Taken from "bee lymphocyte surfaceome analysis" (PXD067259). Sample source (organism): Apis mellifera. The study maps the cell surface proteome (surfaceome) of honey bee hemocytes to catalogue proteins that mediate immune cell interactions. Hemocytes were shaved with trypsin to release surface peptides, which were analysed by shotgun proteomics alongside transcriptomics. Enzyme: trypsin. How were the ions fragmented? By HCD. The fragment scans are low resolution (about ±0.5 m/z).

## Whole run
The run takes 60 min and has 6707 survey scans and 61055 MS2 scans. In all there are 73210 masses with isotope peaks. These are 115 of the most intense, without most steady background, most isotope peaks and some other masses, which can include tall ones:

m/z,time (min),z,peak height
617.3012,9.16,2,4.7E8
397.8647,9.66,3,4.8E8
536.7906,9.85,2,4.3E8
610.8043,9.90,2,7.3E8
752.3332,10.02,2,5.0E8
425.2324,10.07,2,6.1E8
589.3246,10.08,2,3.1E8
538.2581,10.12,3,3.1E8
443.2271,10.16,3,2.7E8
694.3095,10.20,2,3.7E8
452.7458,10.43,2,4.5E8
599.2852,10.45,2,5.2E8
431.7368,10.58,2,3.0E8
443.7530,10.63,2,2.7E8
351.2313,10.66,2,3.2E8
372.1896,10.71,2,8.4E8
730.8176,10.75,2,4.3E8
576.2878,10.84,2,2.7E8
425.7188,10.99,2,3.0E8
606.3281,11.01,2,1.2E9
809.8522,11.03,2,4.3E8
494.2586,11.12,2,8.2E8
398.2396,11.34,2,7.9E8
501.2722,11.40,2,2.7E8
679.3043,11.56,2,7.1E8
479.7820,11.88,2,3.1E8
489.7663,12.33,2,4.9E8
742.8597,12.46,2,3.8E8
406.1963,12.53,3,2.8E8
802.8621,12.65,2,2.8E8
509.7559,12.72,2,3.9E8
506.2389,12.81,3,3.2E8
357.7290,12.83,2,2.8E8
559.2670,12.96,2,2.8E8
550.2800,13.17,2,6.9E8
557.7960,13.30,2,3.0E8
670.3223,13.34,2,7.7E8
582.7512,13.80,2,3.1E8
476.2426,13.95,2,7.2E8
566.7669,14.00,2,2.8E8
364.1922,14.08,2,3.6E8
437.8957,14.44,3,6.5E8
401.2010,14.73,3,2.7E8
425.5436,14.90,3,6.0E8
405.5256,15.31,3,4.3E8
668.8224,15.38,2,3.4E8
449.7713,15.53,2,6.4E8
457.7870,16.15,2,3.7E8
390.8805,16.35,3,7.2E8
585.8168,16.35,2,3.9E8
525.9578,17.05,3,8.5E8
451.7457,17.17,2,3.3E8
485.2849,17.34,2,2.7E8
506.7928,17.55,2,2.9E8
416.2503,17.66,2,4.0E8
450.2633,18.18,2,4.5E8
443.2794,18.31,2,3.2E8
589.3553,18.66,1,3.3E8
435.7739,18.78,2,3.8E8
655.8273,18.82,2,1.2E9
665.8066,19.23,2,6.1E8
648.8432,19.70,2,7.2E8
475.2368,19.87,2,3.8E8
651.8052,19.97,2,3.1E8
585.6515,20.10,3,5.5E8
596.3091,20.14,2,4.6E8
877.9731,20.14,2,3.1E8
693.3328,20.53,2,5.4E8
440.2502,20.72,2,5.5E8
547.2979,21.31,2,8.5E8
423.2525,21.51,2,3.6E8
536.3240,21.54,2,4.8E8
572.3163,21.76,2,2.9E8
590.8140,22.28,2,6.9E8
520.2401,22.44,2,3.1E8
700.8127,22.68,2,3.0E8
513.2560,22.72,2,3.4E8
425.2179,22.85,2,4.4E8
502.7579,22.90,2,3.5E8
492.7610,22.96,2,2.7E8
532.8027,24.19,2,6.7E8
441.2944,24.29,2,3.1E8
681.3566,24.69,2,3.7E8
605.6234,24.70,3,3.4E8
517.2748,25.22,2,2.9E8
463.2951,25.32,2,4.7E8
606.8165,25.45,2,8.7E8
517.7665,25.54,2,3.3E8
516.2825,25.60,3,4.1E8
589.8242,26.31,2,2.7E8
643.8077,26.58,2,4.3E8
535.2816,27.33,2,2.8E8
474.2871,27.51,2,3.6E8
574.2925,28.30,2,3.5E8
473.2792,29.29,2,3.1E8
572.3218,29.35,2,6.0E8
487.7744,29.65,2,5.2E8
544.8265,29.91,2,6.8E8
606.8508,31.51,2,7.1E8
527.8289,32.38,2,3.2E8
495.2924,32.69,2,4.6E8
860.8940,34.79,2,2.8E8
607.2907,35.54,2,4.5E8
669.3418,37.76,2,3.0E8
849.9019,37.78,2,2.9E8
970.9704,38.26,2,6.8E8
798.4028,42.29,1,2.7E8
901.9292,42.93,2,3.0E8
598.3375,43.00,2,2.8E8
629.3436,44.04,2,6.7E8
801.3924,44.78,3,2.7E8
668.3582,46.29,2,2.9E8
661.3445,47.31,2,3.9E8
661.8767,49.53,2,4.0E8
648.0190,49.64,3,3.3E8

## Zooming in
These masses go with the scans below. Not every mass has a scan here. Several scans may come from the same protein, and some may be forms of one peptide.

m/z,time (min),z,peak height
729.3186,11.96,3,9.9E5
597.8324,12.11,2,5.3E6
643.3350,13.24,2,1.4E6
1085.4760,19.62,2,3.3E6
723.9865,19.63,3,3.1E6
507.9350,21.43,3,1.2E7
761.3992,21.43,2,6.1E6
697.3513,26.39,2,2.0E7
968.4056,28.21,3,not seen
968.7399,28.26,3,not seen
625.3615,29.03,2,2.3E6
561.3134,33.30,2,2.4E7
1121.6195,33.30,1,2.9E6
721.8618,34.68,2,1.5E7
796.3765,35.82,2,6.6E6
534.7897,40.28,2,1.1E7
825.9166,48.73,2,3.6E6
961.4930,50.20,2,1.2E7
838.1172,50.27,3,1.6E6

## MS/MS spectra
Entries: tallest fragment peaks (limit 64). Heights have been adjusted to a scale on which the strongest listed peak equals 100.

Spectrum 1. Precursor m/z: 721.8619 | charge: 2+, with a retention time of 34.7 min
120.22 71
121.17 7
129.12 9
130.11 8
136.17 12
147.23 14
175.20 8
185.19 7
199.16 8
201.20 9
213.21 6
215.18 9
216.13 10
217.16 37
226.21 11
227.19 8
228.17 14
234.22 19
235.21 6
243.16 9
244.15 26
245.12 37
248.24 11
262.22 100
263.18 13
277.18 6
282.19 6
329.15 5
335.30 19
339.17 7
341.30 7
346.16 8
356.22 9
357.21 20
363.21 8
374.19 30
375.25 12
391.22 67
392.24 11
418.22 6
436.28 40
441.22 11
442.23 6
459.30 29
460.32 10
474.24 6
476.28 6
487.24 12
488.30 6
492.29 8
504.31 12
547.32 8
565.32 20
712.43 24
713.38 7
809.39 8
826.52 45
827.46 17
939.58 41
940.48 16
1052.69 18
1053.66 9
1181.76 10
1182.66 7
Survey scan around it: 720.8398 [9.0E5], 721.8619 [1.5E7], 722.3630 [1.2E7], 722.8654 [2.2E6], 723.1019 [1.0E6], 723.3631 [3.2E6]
Identified fragments: y1 +K (147.23); y2 +T (248.24); y3 +S (335.30); y4 +T (436.28); y5 +E (565.32); y6 +F (712.43); y7 +N (826.52); y8 +I (939.58); y9 +L (1052.69); y10 +E (1181.76); b2 +FN (262.22); b3 +E (391.22); b4 +L (504.31); y1-H2O (129.12); y4-H2O (418.22); y5-H2O (547.32); y7-NH3 (809.39); b2-H2O (244.15); b2-NH3 (245.12); b3-NH3 (374.19); b4-NH3 (487.24); a2 (234.22); a3 (363.21); a4 (476.28); b3 isotope (392.24); y7 isotope (827.46); y8 isotope (940.48); y9 isotope (1053.66); y10 isotope (1182.66)
First choice: FNELINFETSTK
Match probability: 0.98
Source protein: Neprilysin-1 (100577845, A0A7M7GU97)

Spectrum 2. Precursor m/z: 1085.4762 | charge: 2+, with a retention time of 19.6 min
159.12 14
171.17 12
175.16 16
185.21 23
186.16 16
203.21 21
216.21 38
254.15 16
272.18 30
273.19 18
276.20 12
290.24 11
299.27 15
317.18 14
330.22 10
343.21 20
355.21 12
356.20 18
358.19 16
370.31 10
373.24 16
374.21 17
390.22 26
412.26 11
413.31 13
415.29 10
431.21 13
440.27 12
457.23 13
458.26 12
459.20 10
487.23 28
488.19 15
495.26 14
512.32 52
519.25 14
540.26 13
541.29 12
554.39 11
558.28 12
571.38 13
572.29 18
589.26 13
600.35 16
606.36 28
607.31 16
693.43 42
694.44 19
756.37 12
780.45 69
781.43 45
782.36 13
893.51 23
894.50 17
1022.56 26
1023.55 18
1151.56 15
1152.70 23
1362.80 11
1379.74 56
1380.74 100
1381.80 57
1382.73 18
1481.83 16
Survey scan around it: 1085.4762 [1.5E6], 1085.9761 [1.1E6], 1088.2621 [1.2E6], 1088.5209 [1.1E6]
Identified fragments: y2 +EK (276.20); y3 +N (390.22); y4 +E (519.25); y5 +S (606.36); y6 +S (693.43); y7 +S (780.45); y8 +I (893.51); y9 +E (1022.56); y10 +E (1151.56); y12 +PM (1379.74); b2 +TT (203.21); b3 +S (290.24); y3-NH3 (373.24); b2-H2O (185.21); b3-H2O (272.18); b4-H2O (343.21); b5-H2O (457.23); b6-H2O (558.28); a2 (175.16); y6 isotope (694.44); y7 isotope (781.43); y8 isotope (894.50); y9 isotope (1023.55)
First choice: TTSANTNTPMEEISSSENEK
Match probability: 0.99
Source protein: Neprilysin-1 (100577845, A0A7M7GU97)

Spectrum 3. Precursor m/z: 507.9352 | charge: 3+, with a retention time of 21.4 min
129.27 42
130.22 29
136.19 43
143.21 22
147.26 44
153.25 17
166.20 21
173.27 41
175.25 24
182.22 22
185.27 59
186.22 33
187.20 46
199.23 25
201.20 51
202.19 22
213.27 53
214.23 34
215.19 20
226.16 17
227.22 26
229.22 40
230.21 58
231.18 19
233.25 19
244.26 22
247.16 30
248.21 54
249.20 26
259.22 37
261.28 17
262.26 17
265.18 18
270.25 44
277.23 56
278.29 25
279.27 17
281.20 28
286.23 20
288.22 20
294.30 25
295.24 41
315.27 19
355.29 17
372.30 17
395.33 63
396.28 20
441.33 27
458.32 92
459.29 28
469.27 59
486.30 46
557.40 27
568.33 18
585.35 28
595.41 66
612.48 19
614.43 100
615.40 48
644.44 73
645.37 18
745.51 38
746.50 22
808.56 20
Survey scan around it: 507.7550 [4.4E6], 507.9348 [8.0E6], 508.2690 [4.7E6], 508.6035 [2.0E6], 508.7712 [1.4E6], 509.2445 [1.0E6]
Identified fragments: y1 +K (147.26); y2 +T (248.21); y3 +F (395.33); y5 +SL (595.41); y7 +NV (808.56); y8++ +E (469.27); b3 +KEN (372.30); b4 +N (486.30); b5 +V (585.35); b5-NH3 (568.33); a2 (230.21); a5 (557.40); y3 isotope (396.28)
First choice: KENNVENVSLFTK
Match probability: 0.99
Source protein: Neprilysin-1 (100577845, A0A7M7GU97)

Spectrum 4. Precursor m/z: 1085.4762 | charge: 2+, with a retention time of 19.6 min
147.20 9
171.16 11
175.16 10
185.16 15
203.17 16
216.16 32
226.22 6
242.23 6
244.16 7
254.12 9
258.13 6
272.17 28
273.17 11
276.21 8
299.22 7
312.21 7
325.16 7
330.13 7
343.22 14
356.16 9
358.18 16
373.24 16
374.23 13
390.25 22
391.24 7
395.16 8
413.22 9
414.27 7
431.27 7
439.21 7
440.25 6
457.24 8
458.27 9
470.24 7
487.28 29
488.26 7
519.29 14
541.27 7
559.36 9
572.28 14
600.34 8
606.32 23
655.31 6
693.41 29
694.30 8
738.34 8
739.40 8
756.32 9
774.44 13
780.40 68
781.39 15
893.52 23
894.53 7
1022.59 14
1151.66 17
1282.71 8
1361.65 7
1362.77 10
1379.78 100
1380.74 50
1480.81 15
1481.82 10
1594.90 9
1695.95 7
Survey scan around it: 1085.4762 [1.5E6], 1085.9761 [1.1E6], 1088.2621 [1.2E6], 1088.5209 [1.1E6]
The same precursor as scan 2 and at about the same time. The peaks in common include that scan's y4, y5, y6, y7, y8, y9, y10 and y12.
Identified fragments: y1 +K (147.20); y2 +E (276.21); y3 +N (390.25); y4 +E (519.29); y5 +S (606.32); y6 +S (693.41); y7 +S (780.40); y8 +I (893.52); y9 +E (1022.59); y10 +E (1151.66); y11 +M (1282.71); y12 +P (1379.78); y13 +T (1480.81); y14 +N (1594.90); y15 +T (1695.95); b2 +TT (203.17); y2-H2O (258.13); y3-NH3 (373.24); y12-H2O (1361.65); b2-H2O (185.16); b3-H2O (272.17); b4-H2O (343.22); b5-H2O (457.24); b5-NH3 (458.27); b6-NH3 (559.36); b8-NH3 (774.44); a2 (175.16); y3 isotope (391.24); y6 isotope (694.30); y7 isotope (781.39); y8 isotope (894.53); y12 isotope (1380.74); y13 isotope (1481.82)
First choice: TTSANTNTPMEEISSSENEK
Match probability: 0.99
Source protein: Neprilysin-1 (100577845, A0A7M7GU97)

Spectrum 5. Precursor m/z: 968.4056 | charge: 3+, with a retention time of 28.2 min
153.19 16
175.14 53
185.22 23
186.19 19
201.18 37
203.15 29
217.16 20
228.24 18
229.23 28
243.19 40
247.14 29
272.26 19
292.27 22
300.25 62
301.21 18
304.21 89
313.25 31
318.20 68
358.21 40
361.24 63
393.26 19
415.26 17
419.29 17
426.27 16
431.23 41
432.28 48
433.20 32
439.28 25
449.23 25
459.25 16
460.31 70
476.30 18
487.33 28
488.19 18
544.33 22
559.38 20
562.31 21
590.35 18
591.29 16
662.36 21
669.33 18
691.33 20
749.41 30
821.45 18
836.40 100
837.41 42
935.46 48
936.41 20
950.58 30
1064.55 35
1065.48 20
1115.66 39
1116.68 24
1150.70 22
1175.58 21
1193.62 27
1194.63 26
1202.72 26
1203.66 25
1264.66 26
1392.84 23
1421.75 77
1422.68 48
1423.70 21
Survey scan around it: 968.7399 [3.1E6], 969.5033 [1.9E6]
Identified fragments: y1 +R (175.14); y2 +E (304.21); y3 +D (419.29); y5 +NE (662.36); y6 +S (749.41); y7 +S (836.40); y8 +V (935.46); y9 +E (1064.55); y10 +E (1193.62); y12 +PM (1421.75); b2 +TT (203.15); b3 +D (318.20); b4 +M (449.23); b5 +I (562.31); b6 +E (691.33); y10-H2O (1175.58); y25-H2O++ (1392.84); b2-H2O (185.22); b4-H2O (431.23); b5-H2O (544.33); y7 isotope (837.41); y8 isotope (936.41); y9 isotope (1065.48); y10 isotope (1194.63); y12 isotope (1422.68)
First choice: TTDMIETTSTDTNAPMEEVSSNEDER
Match probability: 0.99
Source protein: Neprilysin-1 (100577845, A0A7M7GU97)

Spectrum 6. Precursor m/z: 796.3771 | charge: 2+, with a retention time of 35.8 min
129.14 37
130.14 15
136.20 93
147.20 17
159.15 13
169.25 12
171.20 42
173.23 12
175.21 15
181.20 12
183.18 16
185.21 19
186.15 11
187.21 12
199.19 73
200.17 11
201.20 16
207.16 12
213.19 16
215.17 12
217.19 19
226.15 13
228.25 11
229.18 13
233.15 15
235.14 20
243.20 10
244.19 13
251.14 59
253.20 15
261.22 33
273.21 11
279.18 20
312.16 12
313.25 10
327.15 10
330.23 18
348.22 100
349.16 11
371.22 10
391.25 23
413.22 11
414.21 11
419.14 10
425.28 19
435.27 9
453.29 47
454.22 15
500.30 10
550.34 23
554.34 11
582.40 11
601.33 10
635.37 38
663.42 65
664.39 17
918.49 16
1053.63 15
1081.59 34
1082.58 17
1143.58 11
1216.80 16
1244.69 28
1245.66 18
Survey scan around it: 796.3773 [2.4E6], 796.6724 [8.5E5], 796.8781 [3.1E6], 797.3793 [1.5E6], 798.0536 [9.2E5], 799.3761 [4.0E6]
Identified fragments: y1 +K (147.20); y11 (1143.58); y12 +T (1244.69); b2 +FS (235.14); b3 +L (348.22); y1-H2O (129.14); y2-H2O (244.19); b2-H2O (217.19); b3-H2O (330.23); a2 (207.16); y12 isotope (1245.66)
First choice: FSLTGTSVFSDSTDK
Match probability: 0.60
Source protein: Unconventional myosin-IXa isoform X1 (LOC724859, A0A7M7IFW2), if the peptide is right

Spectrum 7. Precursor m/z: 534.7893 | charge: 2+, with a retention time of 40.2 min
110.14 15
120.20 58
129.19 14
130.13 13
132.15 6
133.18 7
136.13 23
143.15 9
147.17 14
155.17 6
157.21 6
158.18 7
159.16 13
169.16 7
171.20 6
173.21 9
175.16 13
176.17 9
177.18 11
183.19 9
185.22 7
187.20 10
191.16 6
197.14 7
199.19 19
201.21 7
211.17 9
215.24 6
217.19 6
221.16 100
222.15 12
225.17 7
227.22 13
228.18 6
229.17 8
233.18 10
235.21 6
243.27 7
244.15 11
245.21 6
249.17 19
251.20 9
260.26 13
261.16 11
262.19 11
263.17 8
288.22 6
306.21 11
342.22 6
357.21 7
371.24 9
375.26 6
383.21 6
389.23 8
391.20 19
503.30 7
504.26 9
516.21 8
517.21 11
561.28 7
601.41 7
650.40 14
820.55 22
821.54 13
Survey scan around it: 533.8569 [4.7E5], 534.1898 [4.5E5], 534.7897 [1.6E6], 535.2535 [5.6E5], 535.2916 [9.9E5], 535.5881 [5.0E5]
Identified fragments: y1 +K (147.17); y2 +L (260.26); y3 +E (389.23); y4 +N (503.30); y5 +F (650.40); y7 +GI (820.55); b2 +TF (249.17); b3 +G (306.21); y1-H2O (129.19); y3-H2O (371.24); b3-H2O (288.22); a2 (221.16); imm(F) (120.20); y7 isotope (821.54)
First choice: TFGIFNELK
Match probability: 0.99
Source protein: Neprilysin-1 (100577845, A0A7M7GU97)

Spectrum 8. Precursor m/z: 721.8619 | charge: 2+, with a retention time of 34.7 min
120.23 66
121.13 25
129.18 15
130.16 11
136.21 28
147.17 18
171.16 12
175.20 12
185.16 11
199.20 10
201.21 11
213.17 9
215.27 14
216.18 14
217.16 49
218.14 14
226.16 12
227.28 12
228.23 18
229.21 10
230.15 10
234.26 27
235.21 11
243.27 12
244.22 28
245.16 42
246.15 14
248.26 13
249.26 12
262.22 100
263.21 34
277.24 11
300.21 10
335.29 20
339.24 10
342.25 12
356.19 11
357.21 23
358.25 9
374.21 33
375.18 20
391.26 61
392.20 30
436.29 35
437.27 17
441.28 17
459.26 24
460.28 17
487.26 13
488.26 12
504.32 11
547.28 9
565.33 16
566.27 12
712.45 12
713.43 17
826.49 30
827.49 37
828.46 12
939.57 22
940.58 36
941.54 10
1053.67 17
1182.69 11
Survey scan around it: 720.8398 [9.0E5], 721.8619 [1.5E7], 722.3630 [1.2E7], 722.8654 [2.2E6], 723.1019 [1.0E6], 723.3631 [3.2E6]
Same precursor as scan 1 and at about the same time. Shared peaks include that scan's y1, y2, y3, y4, y5, y6, y7 and y8.
Identified fragments: y1 +K (147.17); y2 +T (248.26); y3 +S (335.29); y4 +T (436.29); y5 +E (565.33); y6 +F (712.45); y7 +N (826.49); y8 +I (939.57); b2 +FN (262.22); b3 +E (391.26); b4 +L (504.32); y1-H2O (129.18); b2-H2O (244.22); b2-NH3 (245.16); b3-NH3 (374.21); b4-NH3 (487.26); a2 (234.26)
First choice: FNELINFETSTK
Match probability: 0.99
Source protein: Neprilysin-1 (100577845, A0A7M7GU97)

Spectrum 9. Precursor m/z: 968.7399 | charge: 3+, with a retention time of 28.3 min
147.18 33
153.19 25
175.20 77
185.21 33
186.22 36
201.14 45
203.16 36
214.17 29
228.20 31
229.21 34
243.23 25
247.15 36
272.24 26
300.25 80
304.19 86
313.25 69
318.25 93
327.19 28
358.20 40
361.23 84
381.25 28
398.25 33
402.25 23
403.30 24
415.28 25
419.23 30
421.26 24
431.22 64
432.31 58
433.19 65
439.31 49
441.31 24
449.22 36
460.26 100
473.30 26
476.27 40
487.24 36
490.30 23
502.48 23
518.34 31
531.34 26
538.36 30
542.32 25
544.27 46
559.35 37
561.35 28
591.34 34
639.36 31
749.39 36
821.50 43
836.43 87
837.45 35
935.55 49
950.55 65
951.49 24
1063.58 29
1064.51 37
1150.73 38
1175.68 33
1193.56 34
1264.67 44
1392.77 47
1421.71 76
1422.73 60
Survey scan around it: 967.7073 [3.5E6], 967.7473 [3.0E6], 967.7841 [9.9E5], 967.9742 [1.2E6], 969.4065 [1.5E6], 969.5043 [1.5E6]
Identified fragments: y1 +R (175.20); y2 +E (304.19); y3 +D (419.23); y6 +SNE (749.39); y7 +S (836.43); y8 +V (935.55); y9 +E (1064.51); y10 +E (1193.56); y12 +PM (1421.71); b2 +TT (203.16); b3 +D (318.25); b4 +M (449.22); y3-NH3 (402.25); y4-NH3 (531.34); b2-H2O (185.21); b3-H2O (300.25); b4-H2O (431.22); b10-H2O (1063.58); a4 (421.26); y7 isotope (837.45); y12 isotope (1422.73)
First choice: TTDMIETTSTDTNAPMEEVSSNEDER picked at isotope +1
Match probability: 0.90
Source protein: Neprilysin-1 (100577845, A0A7M7GU97)

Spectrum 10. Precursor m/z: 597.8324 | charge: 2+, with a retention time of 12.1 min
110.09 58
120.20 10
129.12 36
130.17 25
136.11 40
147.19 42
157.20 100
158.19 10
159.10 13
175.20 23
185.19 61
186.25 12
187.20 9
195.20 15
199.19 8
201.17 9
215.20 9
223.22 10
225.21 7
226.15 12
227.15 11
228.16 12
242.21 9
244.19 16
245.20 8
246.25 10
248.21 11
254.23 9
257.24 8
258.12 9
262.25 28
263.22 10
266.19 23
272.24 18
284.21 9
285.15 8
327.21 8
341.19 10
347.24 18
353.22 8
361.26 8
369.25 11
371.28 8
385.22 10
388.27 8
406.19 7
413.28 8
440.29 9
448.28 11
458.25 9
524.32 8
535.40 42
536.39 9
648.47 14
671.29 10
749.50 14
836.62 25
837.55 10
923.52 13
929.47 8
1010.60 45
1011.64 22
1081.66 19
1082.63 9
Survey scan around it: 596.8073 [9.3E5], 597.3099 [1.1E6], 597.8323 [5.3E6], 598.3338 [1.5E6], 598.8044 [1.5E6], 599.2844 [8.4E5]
Identified fragments: y1 +K (147.19); y2 +V (246.25); y3 +T (347.24); y4 +T (448.28); y5 +S (535.40); y6 +I (648.47); y7 +T (749.50); y8 +S (836.62); y9 +S (923.52); y10 +S (1010.60); y11 +A (1081.66); b2 +IA (185.19); b3 +S (272.24); y1-H2O (129.12); y2-H2O (228.16); b3-H2O (254.23); b4-H2O (341.19); a2 (157.20); a3 (244.19); y5 isotope (536.39); y8 isotope (837.55); y10 isotope (1011.64); y11 isotope (1082.63)
First choice: IASSSTISTTVK
Match probability: 0.99
Source protein: Neprilysin-1 (100577845, A0A7M7GU97)

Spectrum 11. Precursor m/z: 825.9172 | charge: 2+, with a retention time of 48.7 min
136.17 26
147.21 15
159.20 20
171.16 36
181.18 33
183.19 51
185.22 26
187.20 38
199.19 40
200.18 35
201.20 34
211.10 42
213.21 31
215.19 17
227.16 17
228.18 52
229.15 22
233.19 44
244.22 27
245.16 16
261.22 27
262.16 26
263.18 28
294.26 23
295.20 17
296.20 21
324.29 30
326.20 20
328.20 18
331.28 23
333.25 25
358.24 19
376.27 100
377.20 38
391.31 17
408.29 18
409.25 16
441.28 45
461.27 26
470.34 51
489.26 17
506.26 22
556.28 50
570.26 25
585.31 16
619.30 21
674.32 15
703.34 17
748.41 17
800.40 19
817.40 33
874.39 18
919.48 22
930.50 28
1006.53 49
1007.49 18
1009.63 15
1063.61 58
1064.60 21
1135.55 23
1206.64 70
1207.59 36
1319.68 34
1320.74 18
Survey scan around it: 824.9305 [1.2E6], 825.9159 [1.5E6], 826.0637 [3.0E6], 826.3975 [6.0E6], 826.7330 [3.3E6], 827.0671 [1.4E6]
Identified fragments: y1 +K (147.21); y2 +P (244.22); y3 +S (331.28); y9 (1063.61); b2 +LF (261.22); b3 +D (376.27); b4 +I (489.26); b7 +VPD (800.40); y2-NH3 (227.16); b3-H2O (358.24); b5-H2O (570.26); a2 (233.19); a4 (461.27); imm(Y) (136.17); y9 isotope (1064.60)
First choice: LFDIVPDLDEYSPK
Match probability: 0.99
Source protein: Neprilysin-1 (100577845, A0A7M7GU97)

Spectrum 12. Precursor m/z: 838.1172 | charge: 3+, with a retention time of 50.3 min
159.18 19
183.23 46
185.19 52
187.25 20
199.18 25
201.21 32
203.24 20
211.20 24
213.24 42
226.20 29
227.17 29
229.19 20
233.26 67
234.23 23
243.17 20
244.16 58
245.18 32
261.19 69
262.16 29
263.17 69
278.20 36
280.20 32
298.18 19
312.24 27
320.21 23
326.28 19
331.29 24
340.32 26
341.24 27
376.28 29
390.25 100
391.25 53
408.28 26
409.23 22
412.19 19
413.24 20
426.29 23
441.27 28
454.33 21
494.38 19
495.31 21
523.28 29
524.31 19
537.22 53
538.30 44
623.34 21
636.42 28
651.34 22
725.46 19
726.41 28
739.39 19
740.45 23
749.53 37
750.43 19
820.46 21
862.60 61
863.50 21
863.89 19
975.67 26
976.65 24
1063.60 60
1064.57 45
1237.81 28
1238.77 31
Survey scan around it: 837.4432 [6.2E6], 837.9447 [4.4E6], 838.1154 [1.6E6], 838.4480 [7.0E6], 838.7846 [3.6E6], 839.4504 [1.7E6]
Relative to scan 11, this peptide measures about 861.51 Da heavier. Recurring here: scan 11's y2, y3 and y9. Moved by the same mass: that scan's b3 to 1237.81 (b11 here).
Identified fragments: y2 +PK (244.16); y3 +S (331.29); y4 +Y (494.38); y5 +E (623.34); y7++ +LD (426.29); y9 +PD (1063.60); b3 +LLL (340.32); b7 (749.53); b8 +L (862.60); b9 +L (975.67); b11 +FD (1237.81); y2-H2O (226.20); a2 (199.18); y5++ or a3 (312.24); b13++ or y19+++ (725.46); b7 isotope (750.43); b8 isotope (863.50); y9 isotope (1064.57)
First choice: LLLHNSALLFDIVPDLDEYSPK
Match probability: 0.99
Source protein: Neprilysin-1 (100577845, A0A7M7GU97)

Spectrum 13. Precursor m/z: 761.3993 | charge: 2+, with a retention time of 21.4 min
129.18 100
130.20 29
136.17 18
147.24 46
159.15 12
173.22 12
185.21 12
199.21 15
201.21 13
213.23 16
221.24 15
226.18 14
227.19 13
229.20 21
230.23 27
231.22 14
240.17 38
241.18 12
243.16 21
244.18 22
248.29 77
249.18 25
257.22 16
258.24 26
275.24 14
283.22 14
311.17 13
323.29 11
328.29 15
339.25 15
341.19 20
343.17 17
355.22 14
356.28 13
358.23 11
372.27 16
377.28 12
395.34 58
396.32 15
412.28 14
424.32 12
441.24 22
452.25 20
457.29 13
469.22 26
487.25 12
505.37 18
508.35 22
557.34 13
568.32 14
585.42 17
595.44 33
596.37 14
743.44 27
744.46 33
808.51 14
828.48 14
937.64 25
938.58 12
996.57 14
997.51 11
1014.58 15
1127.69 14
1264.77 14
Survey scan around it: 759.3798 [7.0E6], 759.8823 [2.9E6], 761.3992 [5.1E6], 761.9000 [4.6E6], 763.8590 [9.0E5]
Same neutral mass as scan 3, at another charge and at about the same time. The peaks in common include that scan's b3, b5, y1, y2, y3, y5 and y7.
Identified fragments: y1 +K (147.24); y2 +T (248.29); y3 +F (395.34); y4 +L (508.35); y5 +S (595.44); y7 +NV (808.51); y8 +E (937.64); y11 +NNV (1264.77); b2 +KE (258.24); b3 +N (372.27); b5 +NV (585.42); b7 +EN (828.48); b9 +VS (1014.58); b10 +L (1127.69); y1-H2O (129.18); y3-H2O (377.28); b2-H2O (240.17); b3-NH3 (355.22); b5-NH3 (568.32); b9-H2O (996.57); a5 (557.34); a2 or y2-H2O (230.23); y3 isotope (396.32); y5 isotope (596.37); y8 isotope (938.58)
First choice: KENNVENVSLFTK
Match probability: 0.99
Source protein: Neprilysin-1 (100577845, A0A7M7GU97)

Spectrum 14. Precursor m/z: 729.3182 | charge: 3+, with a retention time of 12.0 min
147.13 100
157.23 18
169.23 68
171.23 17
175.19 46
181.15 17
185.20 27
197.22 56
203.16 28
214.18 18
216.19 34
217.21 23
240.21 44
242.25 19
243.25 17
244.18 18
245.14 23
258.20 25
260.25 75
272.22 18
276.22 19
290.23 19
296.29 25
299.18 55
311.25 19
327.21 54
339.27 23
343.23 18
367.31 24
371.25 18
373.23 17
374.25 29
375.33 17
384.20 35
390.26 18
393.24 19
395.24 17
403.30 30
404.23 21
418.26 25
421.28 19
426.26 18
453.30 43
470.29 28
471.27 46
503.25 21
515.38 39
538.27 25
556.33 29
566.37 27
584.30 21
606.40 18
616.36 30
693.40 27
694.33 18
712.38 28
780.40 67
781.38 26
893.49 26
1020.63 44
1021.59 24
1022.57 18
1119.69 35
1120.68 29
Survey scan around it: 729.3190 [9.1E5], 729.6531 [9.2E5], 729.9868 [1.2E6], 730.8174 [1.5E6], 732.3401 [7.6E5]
Against scan 2, the neutral mass is about 15.99 Da heavier. Shared peaks include scan 2's b2, b3, y2, y3, y5, y6, y7 and y8.
Identified fragments: y1 +K (147.13); y2 +E (276.22); y3 +N (390.26); y4++ +E (260.25); y5 +S (606.40); y6 +S (693.40); y7 +S (780.40); y8 +I (893.49); b2 +TT (203.16); b3 +S (290.23); b19++ (1020.63); y2-H2O (258.20); y3-NH3 (373.23); b2-H2O (185.20); b3-H2O (272.22); b4-H2O (343.23); a2 (175.19); y7 isotope (781.38)
First choice: TTSANTNTPM(+15.99)EEISSSENEK
Match probability: 0.99
Source protein: Neprilysin-1 (100577845, A0A7M7GU97)

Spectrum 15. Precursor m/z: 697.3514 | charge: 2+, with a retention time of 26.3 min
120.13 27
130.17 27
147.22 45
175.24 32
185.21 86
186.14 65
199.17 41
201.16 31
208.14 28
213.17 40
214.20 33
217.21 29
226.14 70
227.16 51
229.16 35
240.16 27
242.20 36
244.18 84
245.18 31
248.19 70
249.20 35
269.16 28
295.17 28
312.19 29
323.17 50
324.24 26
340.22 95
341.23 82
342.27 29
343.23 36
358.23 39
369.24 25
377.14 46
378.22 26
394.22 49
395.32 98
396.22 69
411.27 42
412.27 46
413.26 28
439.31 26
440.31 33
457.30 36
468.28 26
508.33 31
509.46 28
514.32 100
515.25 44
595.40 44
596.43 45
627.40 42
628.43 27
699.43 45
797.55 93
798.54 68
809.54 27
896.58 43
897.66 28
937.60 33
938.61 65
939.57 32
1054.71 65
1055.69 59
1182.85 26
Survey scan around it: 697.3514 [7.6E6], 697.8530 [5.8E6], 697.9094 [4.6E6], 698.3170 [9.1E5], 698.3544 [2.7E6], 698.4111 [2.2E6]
Compared with scan 3, this peptide measures about 128.10 Da lighter. The peaks in common include scan 3's y1, y2, y3 and y5. Shifted by that mass: scan 3's b3 to 244.18 (b2 here), b4 to 358.23 (b3 here), b5 to 457.30 (b4 here).
Identified fragments: y1 +K (147.22); y2 +T (248.19); y3 +F (395.32); y4 +L (508.33); y5 +S (595.40); y8 +ENV (937.60); b2 +EN (244.18); b3 +N (358.23); b4 +V (457.30); y1-NH3 (130.17); b2-H2O (226.14); b3-H2O (340.22); b4-H2O (439.31); imm(F) (120.13)
First choice: ENNVENVSLFTK
Match probability: 0.99
Source protein: Neprilysin-1 (100577845, A0A7M7GU97)

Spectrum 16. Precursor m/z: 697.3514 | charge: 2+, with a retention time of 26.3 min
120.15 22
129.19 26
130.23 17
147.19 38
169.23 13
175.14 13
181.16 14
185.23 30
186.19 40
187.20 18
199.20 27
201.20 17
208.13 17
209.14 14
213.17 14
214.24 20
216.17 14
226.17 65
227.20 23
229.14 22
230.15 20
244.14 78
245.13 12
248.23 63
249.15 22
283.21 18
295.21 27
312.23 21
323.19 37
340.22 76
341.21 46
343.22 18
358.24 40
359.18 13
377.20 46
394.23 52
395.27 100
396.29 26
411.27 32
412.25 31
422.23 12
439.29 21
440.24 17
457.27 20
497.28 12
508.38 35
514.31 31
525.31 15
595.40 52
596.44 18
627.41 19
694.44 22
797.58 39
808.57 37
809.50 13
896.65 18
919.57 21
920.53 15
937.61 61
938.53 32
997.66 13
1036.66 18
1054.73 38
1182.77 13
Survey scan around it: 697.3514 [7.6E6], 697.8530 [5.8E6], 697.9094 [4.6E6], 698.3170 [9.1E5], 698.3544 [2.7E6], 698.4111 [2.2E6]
The same precursor as scan 15 and at about the same time. The peaks in common include that scan's b3, b4, y1, y2, y3, y4, y5 and y8.
Identified fragments: y1 +K (147.19); y2 +T (248.23); y3 +F (395.27); y4 +L (508.38); y5 +S (595.40); y6 +V (694.44); y7 +N (808.57); y8 +E (937.61); y9 +V (1036.66); b2 +EN (244.14); b3 +N (358.24); b4 +V (457.27); y1-H2O (129.19); y8-H2O (919.57); b2-H2O (226.17); b3-H2O (340.22); b4-H2O (439.29); a2 (216.17); imm(F) (120.15); b3 isotope (359.18); y3 isotope (396.29); y5 isotope (596.44); y7 isotope (809.50); y8 isotope (938.53)
First choice: ENNVENVSLFTK
Match probability: 0.99
Source protein: Neprilysin-1 (100577845, A0A7M7GU97)

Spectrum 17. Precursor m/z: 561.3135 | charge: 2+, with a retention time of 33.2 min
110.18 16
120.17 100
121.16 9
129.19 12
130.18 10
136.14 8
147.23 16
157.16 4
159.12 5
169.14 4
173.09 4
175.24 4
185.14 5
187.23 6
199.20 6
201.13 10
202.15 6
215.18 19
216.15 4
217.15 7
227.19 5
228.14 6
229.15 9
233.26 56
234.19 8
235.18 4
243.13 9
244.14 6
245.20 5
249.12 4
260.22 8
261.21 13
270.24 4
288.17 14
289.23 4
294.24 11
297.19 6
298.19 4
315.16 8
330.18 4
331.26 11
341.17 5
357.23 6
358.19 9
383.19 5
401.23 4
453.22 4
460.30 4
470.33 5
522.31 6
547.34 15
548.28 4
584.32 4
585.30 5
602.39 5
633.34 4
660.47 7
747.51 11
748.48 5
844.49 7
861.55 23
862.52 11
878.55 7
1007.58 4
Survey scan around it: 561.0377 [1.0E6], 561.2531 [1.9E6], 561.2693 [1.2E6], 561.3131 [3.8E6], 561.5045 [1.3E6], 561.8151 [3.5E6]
Identified fragments: y1 +K (147.23); y2 +L (260.22); y3 +A (331.26); y4 +E (460.30); y5 +S (547.34); y6 +I (660.47); y7 +S (747.51); y8 +N (861.55); b2 +FL (261.21); b8 (862.52); y1-H2O (129.19); b3-H2O (357.23); b3-NH3 (358.19); a2 (233.26); b2-H2O or y2-NH3 (243.13); y5 isotope (548.28); y7 isotope (748.48)
First choice: FLNSISEALK
Match probability: 0.99
Source protein: Neprilysin-1 (100577845, A0A7M7GU97)

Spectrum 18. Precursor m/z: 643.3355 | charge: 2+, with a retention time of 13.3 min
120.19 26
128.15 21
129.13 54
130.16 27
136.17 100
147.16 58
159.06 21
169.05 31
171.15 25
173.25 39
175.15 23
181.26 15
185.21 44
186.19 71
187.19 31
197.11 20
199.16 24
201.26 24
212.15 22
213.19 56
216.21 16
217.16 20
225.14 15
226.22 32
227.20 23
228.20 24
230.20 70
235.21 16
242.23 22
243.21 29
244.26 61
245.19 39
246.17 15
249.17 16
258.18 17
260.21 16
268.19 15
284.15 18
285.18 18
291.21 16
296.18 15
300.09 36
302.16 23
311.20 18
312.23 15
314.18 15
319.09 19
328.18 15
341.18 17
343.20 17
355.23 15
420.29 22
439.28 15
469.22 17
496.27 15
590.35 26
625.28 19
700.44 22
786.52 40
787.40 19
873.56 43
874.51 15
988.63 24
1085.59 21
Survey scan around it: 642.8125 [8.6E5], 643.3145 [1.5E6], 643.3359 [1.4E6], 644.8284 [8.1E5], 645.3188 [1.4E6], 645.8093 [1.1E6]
Identified fragments: y1 +K (147.16); y3 +GS (291.21); y4 +E (420.29); y6 +AV (590.35); y8 +PV (786.52); y9 +S (873.56); y10 +D (988.63); y11 +P (1085.59); b2 +VT (201.26); y1-H2O (129.13); y2-H2O (216.21); y2-NH3 (217.16); a2 (173.25); y8 isotope (787.40); y9 isotope (874.51)
First choice: VTPDSPVAVEGSK
Match probability: 0.99
Source protein: Hemicentin-2 isoform X1 (LOC413423, A0A7M7LP23)

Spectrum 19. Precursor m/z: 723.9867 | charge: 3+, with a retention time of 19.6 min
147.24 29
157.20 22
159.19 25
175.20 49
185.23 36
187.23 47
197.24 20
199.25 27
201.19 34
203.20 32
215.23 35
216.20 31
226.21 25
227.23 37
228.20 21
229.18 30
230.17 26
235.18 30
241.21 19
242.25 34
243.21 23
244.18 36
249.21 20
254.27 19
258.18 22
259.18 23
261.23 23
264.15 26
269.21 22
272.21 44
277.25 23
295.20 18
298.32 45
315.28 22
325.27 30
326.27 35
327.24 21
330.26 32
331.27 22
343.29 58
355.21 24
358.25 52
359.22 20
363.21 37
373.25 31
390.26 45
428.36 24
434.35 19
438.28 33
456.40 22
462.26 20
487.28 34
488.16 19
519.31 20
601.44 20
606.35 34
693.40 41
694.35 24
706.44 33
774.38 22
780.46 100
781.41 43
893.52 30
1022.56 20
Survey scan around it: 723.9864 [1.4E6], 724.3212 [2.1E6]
The same neutral mass as scan 2, at another charge and at about the same time. The peaks in common include scan 2's b2, y3, y4, y5, y6, y7, y8 and y9.
Identified fragments: y1 +K (147.24); y3 +NE (390.26); y4 +E (519.31); y5 +S (606.35); y6 +S (693.40); y7 +S (780.46); y8 +I (893.52); y9 +E (1022.56); b2 +TT (203.20); y2-H2O (258.18); y2-NH3 (259.18); b3-H2O (272.21); b4-H2O (343.29); a2 (175.20); y6 isotope (694.35); y7 isotope (781.41)
First choice: TTSANTNTPMEEISSSENEK
Match probability: 0.90
Source protein: Neprilysin-1 (100577845, A0A7M7GU97)

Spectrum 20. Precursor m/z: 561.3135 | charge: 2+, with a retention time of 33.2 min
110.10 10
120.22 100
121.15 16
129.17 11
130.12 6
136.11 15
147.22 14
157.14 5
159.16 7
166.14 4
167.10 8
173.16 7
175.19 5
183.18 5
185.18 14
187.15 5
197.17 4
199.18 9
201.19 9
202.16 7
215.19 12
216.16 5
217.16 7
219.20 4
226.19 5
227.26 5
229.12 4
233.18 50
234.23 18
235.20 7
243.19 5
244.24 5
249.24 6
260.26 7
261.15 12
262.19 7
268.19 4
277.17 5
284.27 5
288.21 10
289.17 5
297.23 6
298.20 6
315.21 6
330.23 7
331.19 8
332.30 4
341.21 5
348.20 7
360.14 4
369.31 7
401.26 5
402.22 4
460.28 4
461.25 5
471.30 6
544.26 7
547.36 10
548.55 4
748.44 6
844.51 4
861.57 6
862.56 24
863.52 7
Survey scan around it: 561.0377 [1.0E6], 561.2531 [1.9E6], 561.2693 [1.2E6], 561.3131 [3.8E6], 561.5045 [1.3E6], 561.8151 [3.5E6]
Same precursor as scan 17 and at about the same time. Shared peaks include scan 17's b2, b8, y1, y2, y3, y4, y5 and y8.
Identified fragments: y1 +K (147.22); y2 +L (260.26); y3 +A (331.19); y4 +E (460.28); y5 +S (547.36); y8 +NSI (861.57); b2 +FL (261.15); b8 (862.56); y1-H2O (129.17); a2 (233.18); y5 isotope (548.55); b8 isotope (863.52)
First choice: FLNSISEALK
Match probability: 0.99
Source protein: Neprilysin-1 (100577845, A0A7M7GU97)

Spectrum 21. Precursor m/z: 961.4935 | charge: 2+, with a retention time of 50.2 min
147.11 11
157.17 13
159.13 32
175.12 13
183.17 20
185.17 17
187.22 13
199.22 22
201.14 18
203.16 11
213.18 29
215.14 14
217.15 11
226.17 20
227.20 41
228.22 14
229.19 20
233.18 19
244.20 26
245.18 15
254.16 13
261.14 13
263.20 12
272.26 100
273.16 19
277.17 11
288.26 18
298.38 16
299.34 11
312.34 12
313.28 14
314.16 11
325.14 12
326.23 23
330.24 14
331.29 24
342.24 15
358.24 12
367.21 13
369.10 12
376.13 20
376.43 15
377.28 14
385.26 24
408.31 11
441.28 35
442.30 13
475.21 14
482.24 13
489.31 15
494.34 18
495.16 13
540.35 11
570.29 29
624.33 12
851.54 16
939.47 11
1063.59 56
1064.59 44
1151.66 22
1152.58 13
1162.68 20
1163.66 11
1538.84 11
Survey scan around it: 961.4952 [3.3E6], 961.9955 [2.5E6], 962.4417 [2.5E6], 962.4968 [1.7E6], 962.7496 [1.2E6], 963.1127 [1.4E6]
Against scan 11, this peptide measures about 271.15 Da heavier. Shared peaks include scan 11's y1, y3 and y9.
Identified fragments: y1 +K (147.11); y3 +SP (331.29); y4 +Y (494.34); y7 +LDE (851.54); y9 +PD (1063.59); y10 +V (1162.68); b2 +SA (159.13); b3 +L (272.26); b4 +L (385.26); y2-H2O (226.17); y2-NH3 (227.20); y3-H2O (313.28); b3-H2O (254.16); b4-H2O (367.21); y2 or a3 (244.20); y9 isotope (1064.59); y10 isotope (1163.66)
First choice: SALLFDIVPDLDEYSPK
Match probability: 0.99
Source protein: Neprilysin-1 (100577845, A0A7M7GU97)

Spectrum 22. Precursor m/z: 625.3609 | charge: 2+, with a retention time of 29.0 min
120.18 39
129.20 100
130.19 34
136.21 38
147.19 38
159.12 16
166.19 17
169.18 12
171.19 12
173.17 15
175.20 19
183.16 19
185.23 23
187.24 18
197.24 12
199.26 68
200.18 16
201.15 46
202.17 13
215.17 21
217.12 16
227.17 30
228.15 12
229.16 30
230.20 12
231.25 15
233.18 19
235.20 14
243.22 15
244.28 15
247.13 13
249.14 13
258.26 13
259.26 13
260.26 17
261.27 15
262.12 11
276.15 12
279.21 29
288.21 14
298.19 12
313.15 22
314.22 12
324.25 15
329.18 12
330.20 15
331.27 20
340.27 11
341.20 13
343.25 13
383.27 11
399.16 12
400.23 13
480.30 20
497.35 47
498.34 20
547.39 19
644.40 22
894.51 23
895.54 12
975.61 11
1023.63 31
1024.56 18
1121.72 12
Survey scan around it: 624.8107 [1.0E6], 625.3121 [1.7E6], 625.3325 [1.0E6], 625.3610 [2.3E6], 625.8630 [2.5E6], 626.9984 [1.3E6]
Compared with scan 17, the neutral mass is about 128.09 Da heavier. The peaks in common include scan 17's y1, y2, y3 and y5.
Identified fragments: y1 +K (147.19); y2 +L (260.26); y3 +A (331.27); y5 +SE (547.39); y10 (1121.72); b2 +KF (276.15); y1-H2O (129.20); y2-NH3 (243.22); b2-H2O (258.26); imm(F) (120.18)
First choice: KFLNSISEALK
Match probability: 0.90
Source protein: Neprilysin-1 (100577845, A0A7M7GU97)

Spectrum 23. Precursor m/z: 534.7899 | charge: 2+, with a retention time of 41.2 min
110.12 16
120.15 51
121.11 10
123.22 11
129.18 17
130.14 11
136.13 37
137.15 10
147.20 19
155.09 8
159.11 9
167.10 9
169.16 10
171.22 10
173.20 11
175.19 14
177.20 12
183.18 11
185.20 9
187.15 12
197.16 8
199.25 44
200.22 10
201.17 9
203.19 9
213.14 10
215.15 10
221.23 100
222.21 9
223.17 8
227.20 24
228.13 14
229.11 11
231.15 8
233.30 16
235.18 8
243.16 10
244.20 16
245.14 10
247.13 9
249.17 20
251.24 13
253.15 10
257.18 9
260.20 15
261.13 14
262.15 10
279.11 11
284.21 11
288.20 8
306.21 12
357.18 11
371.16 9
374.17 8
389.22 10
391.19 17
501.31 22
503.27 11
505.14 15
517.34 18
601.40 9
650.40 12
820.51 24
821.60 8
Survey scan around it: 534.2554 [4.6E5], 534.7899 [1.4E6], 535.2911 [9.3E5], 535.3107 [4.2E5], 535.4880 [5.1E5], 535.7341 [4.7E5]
Same precursor as scan 7. Recurring here: that scan's b2, b3, y1, y2, y3, y4, y5 and y7.
Identified fragments: y1 +K (147.20); y2 +L (260.20); y3 +E (389.22); y4 +N (503.27); y5 +F (650.40); y7 +GI (820.51); b2 +TF (249.17); b3 +G (306.21); y1-H2O (129.18); b2-H2O (231.15); b3-H2O (288.20); a2 (221.23); imm(F) (120.15); y7 isotope (821.60)
First choice: TFGIFNELK
Match probability: 0.99
Source protein: Neprilysin-1 (100577845, A0A7M7GU97)

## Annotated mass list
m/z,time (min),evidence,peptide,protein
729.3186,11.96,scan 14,TTSANTNTPM(+15.99)EEISSSENEK,Neprilysin-1 (A0A7M7GU97)
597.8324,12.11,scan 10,IASSSTISTTVK,Neprilysin-1 (A0A7M7GU97)
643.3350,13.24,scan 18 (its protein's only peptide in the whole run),VTPDSPVAVEGSK,Hemicentin-2 isoform X1 (A0A7M7LP23) (rests on one peptide)
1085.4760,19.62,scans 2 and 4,TTSANTNTPMEEISSSENEK,Neprilysin-1 (A0A7M7GU97)
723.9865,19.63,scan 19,TTSANTNTPMEEISSSENEK,Neprilysin-1 (A0A7M7GU97)
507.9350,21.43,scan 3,KENNVENVSLFTK,Neprilysin-1 (A0A7M7GU97)
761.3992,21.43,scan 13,KENNVENVSLFTK,Neprilysin-1 (A0A7M7GU97)
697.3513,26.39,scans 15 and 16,ENNVENVSLFTK,Neprilysin-1 (A0A7M7GU97)
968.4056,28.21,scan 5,TTDMIETTSTDTNAPMEEVSSNEDER,Neprilysin-1 (A0A7M7GU97)
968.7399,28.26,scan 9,TTDMIETTSTDTNAPMEEVSSNEDER picked at isotope +1,Neprilysin-1 (A0A7M7GU97)
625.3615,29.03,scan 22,KFLNSISEALK,Neprilysin-1 (A0A7M7GU97)
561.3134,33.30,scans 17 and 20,FLNSISEALK,Neprilysin-1 (A0A7M7GU97)
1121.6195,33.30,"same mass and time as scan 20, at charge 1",FLNSISEALK,Neprilysin-1 (A0A7M7GU97)
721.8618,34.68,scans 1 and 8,FNELINFETSTK,Neprilysin-1 (A0A7M7GU97)
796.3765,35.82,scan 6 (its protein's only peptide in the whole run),FSLTGTSVFSDSTDK (uncertain),"Unconventional myosin-IXa isoform X1 (A0A7M7IFW2), if the peptide is right (rests on one peptide)"
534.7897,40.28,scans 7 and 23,TFGIFNELK,Neprilysin-1 (A0A7M7GU97)
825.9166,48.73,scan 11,LFDIVPDLDEYSPK,Neprilysin-1 (A0A7M7GU97)
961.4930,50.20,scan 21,SALLFDIVPDLDEYSPK,Neprilysin-1 (A0A7M7GU97)
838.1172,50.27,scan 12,LLLHNSALLFDIVPDLDEYSPK,Neprilysin-1 (A0A7M7GU97)

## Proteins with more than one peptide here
- Scans 1, 2, 3, 4, 5, 7, 8, 9, 10, 11, 12, 13, 14, 15, 16, 17, 19, 20, 21, 22 and 23: 12 peptides of Neprilysin-1 (100577845, A0A7M7GU97). These scans cover residues 124-135, 151-170, 209-234, 243-254, 340-352, 402-423 and 476-495 of its 989 residues.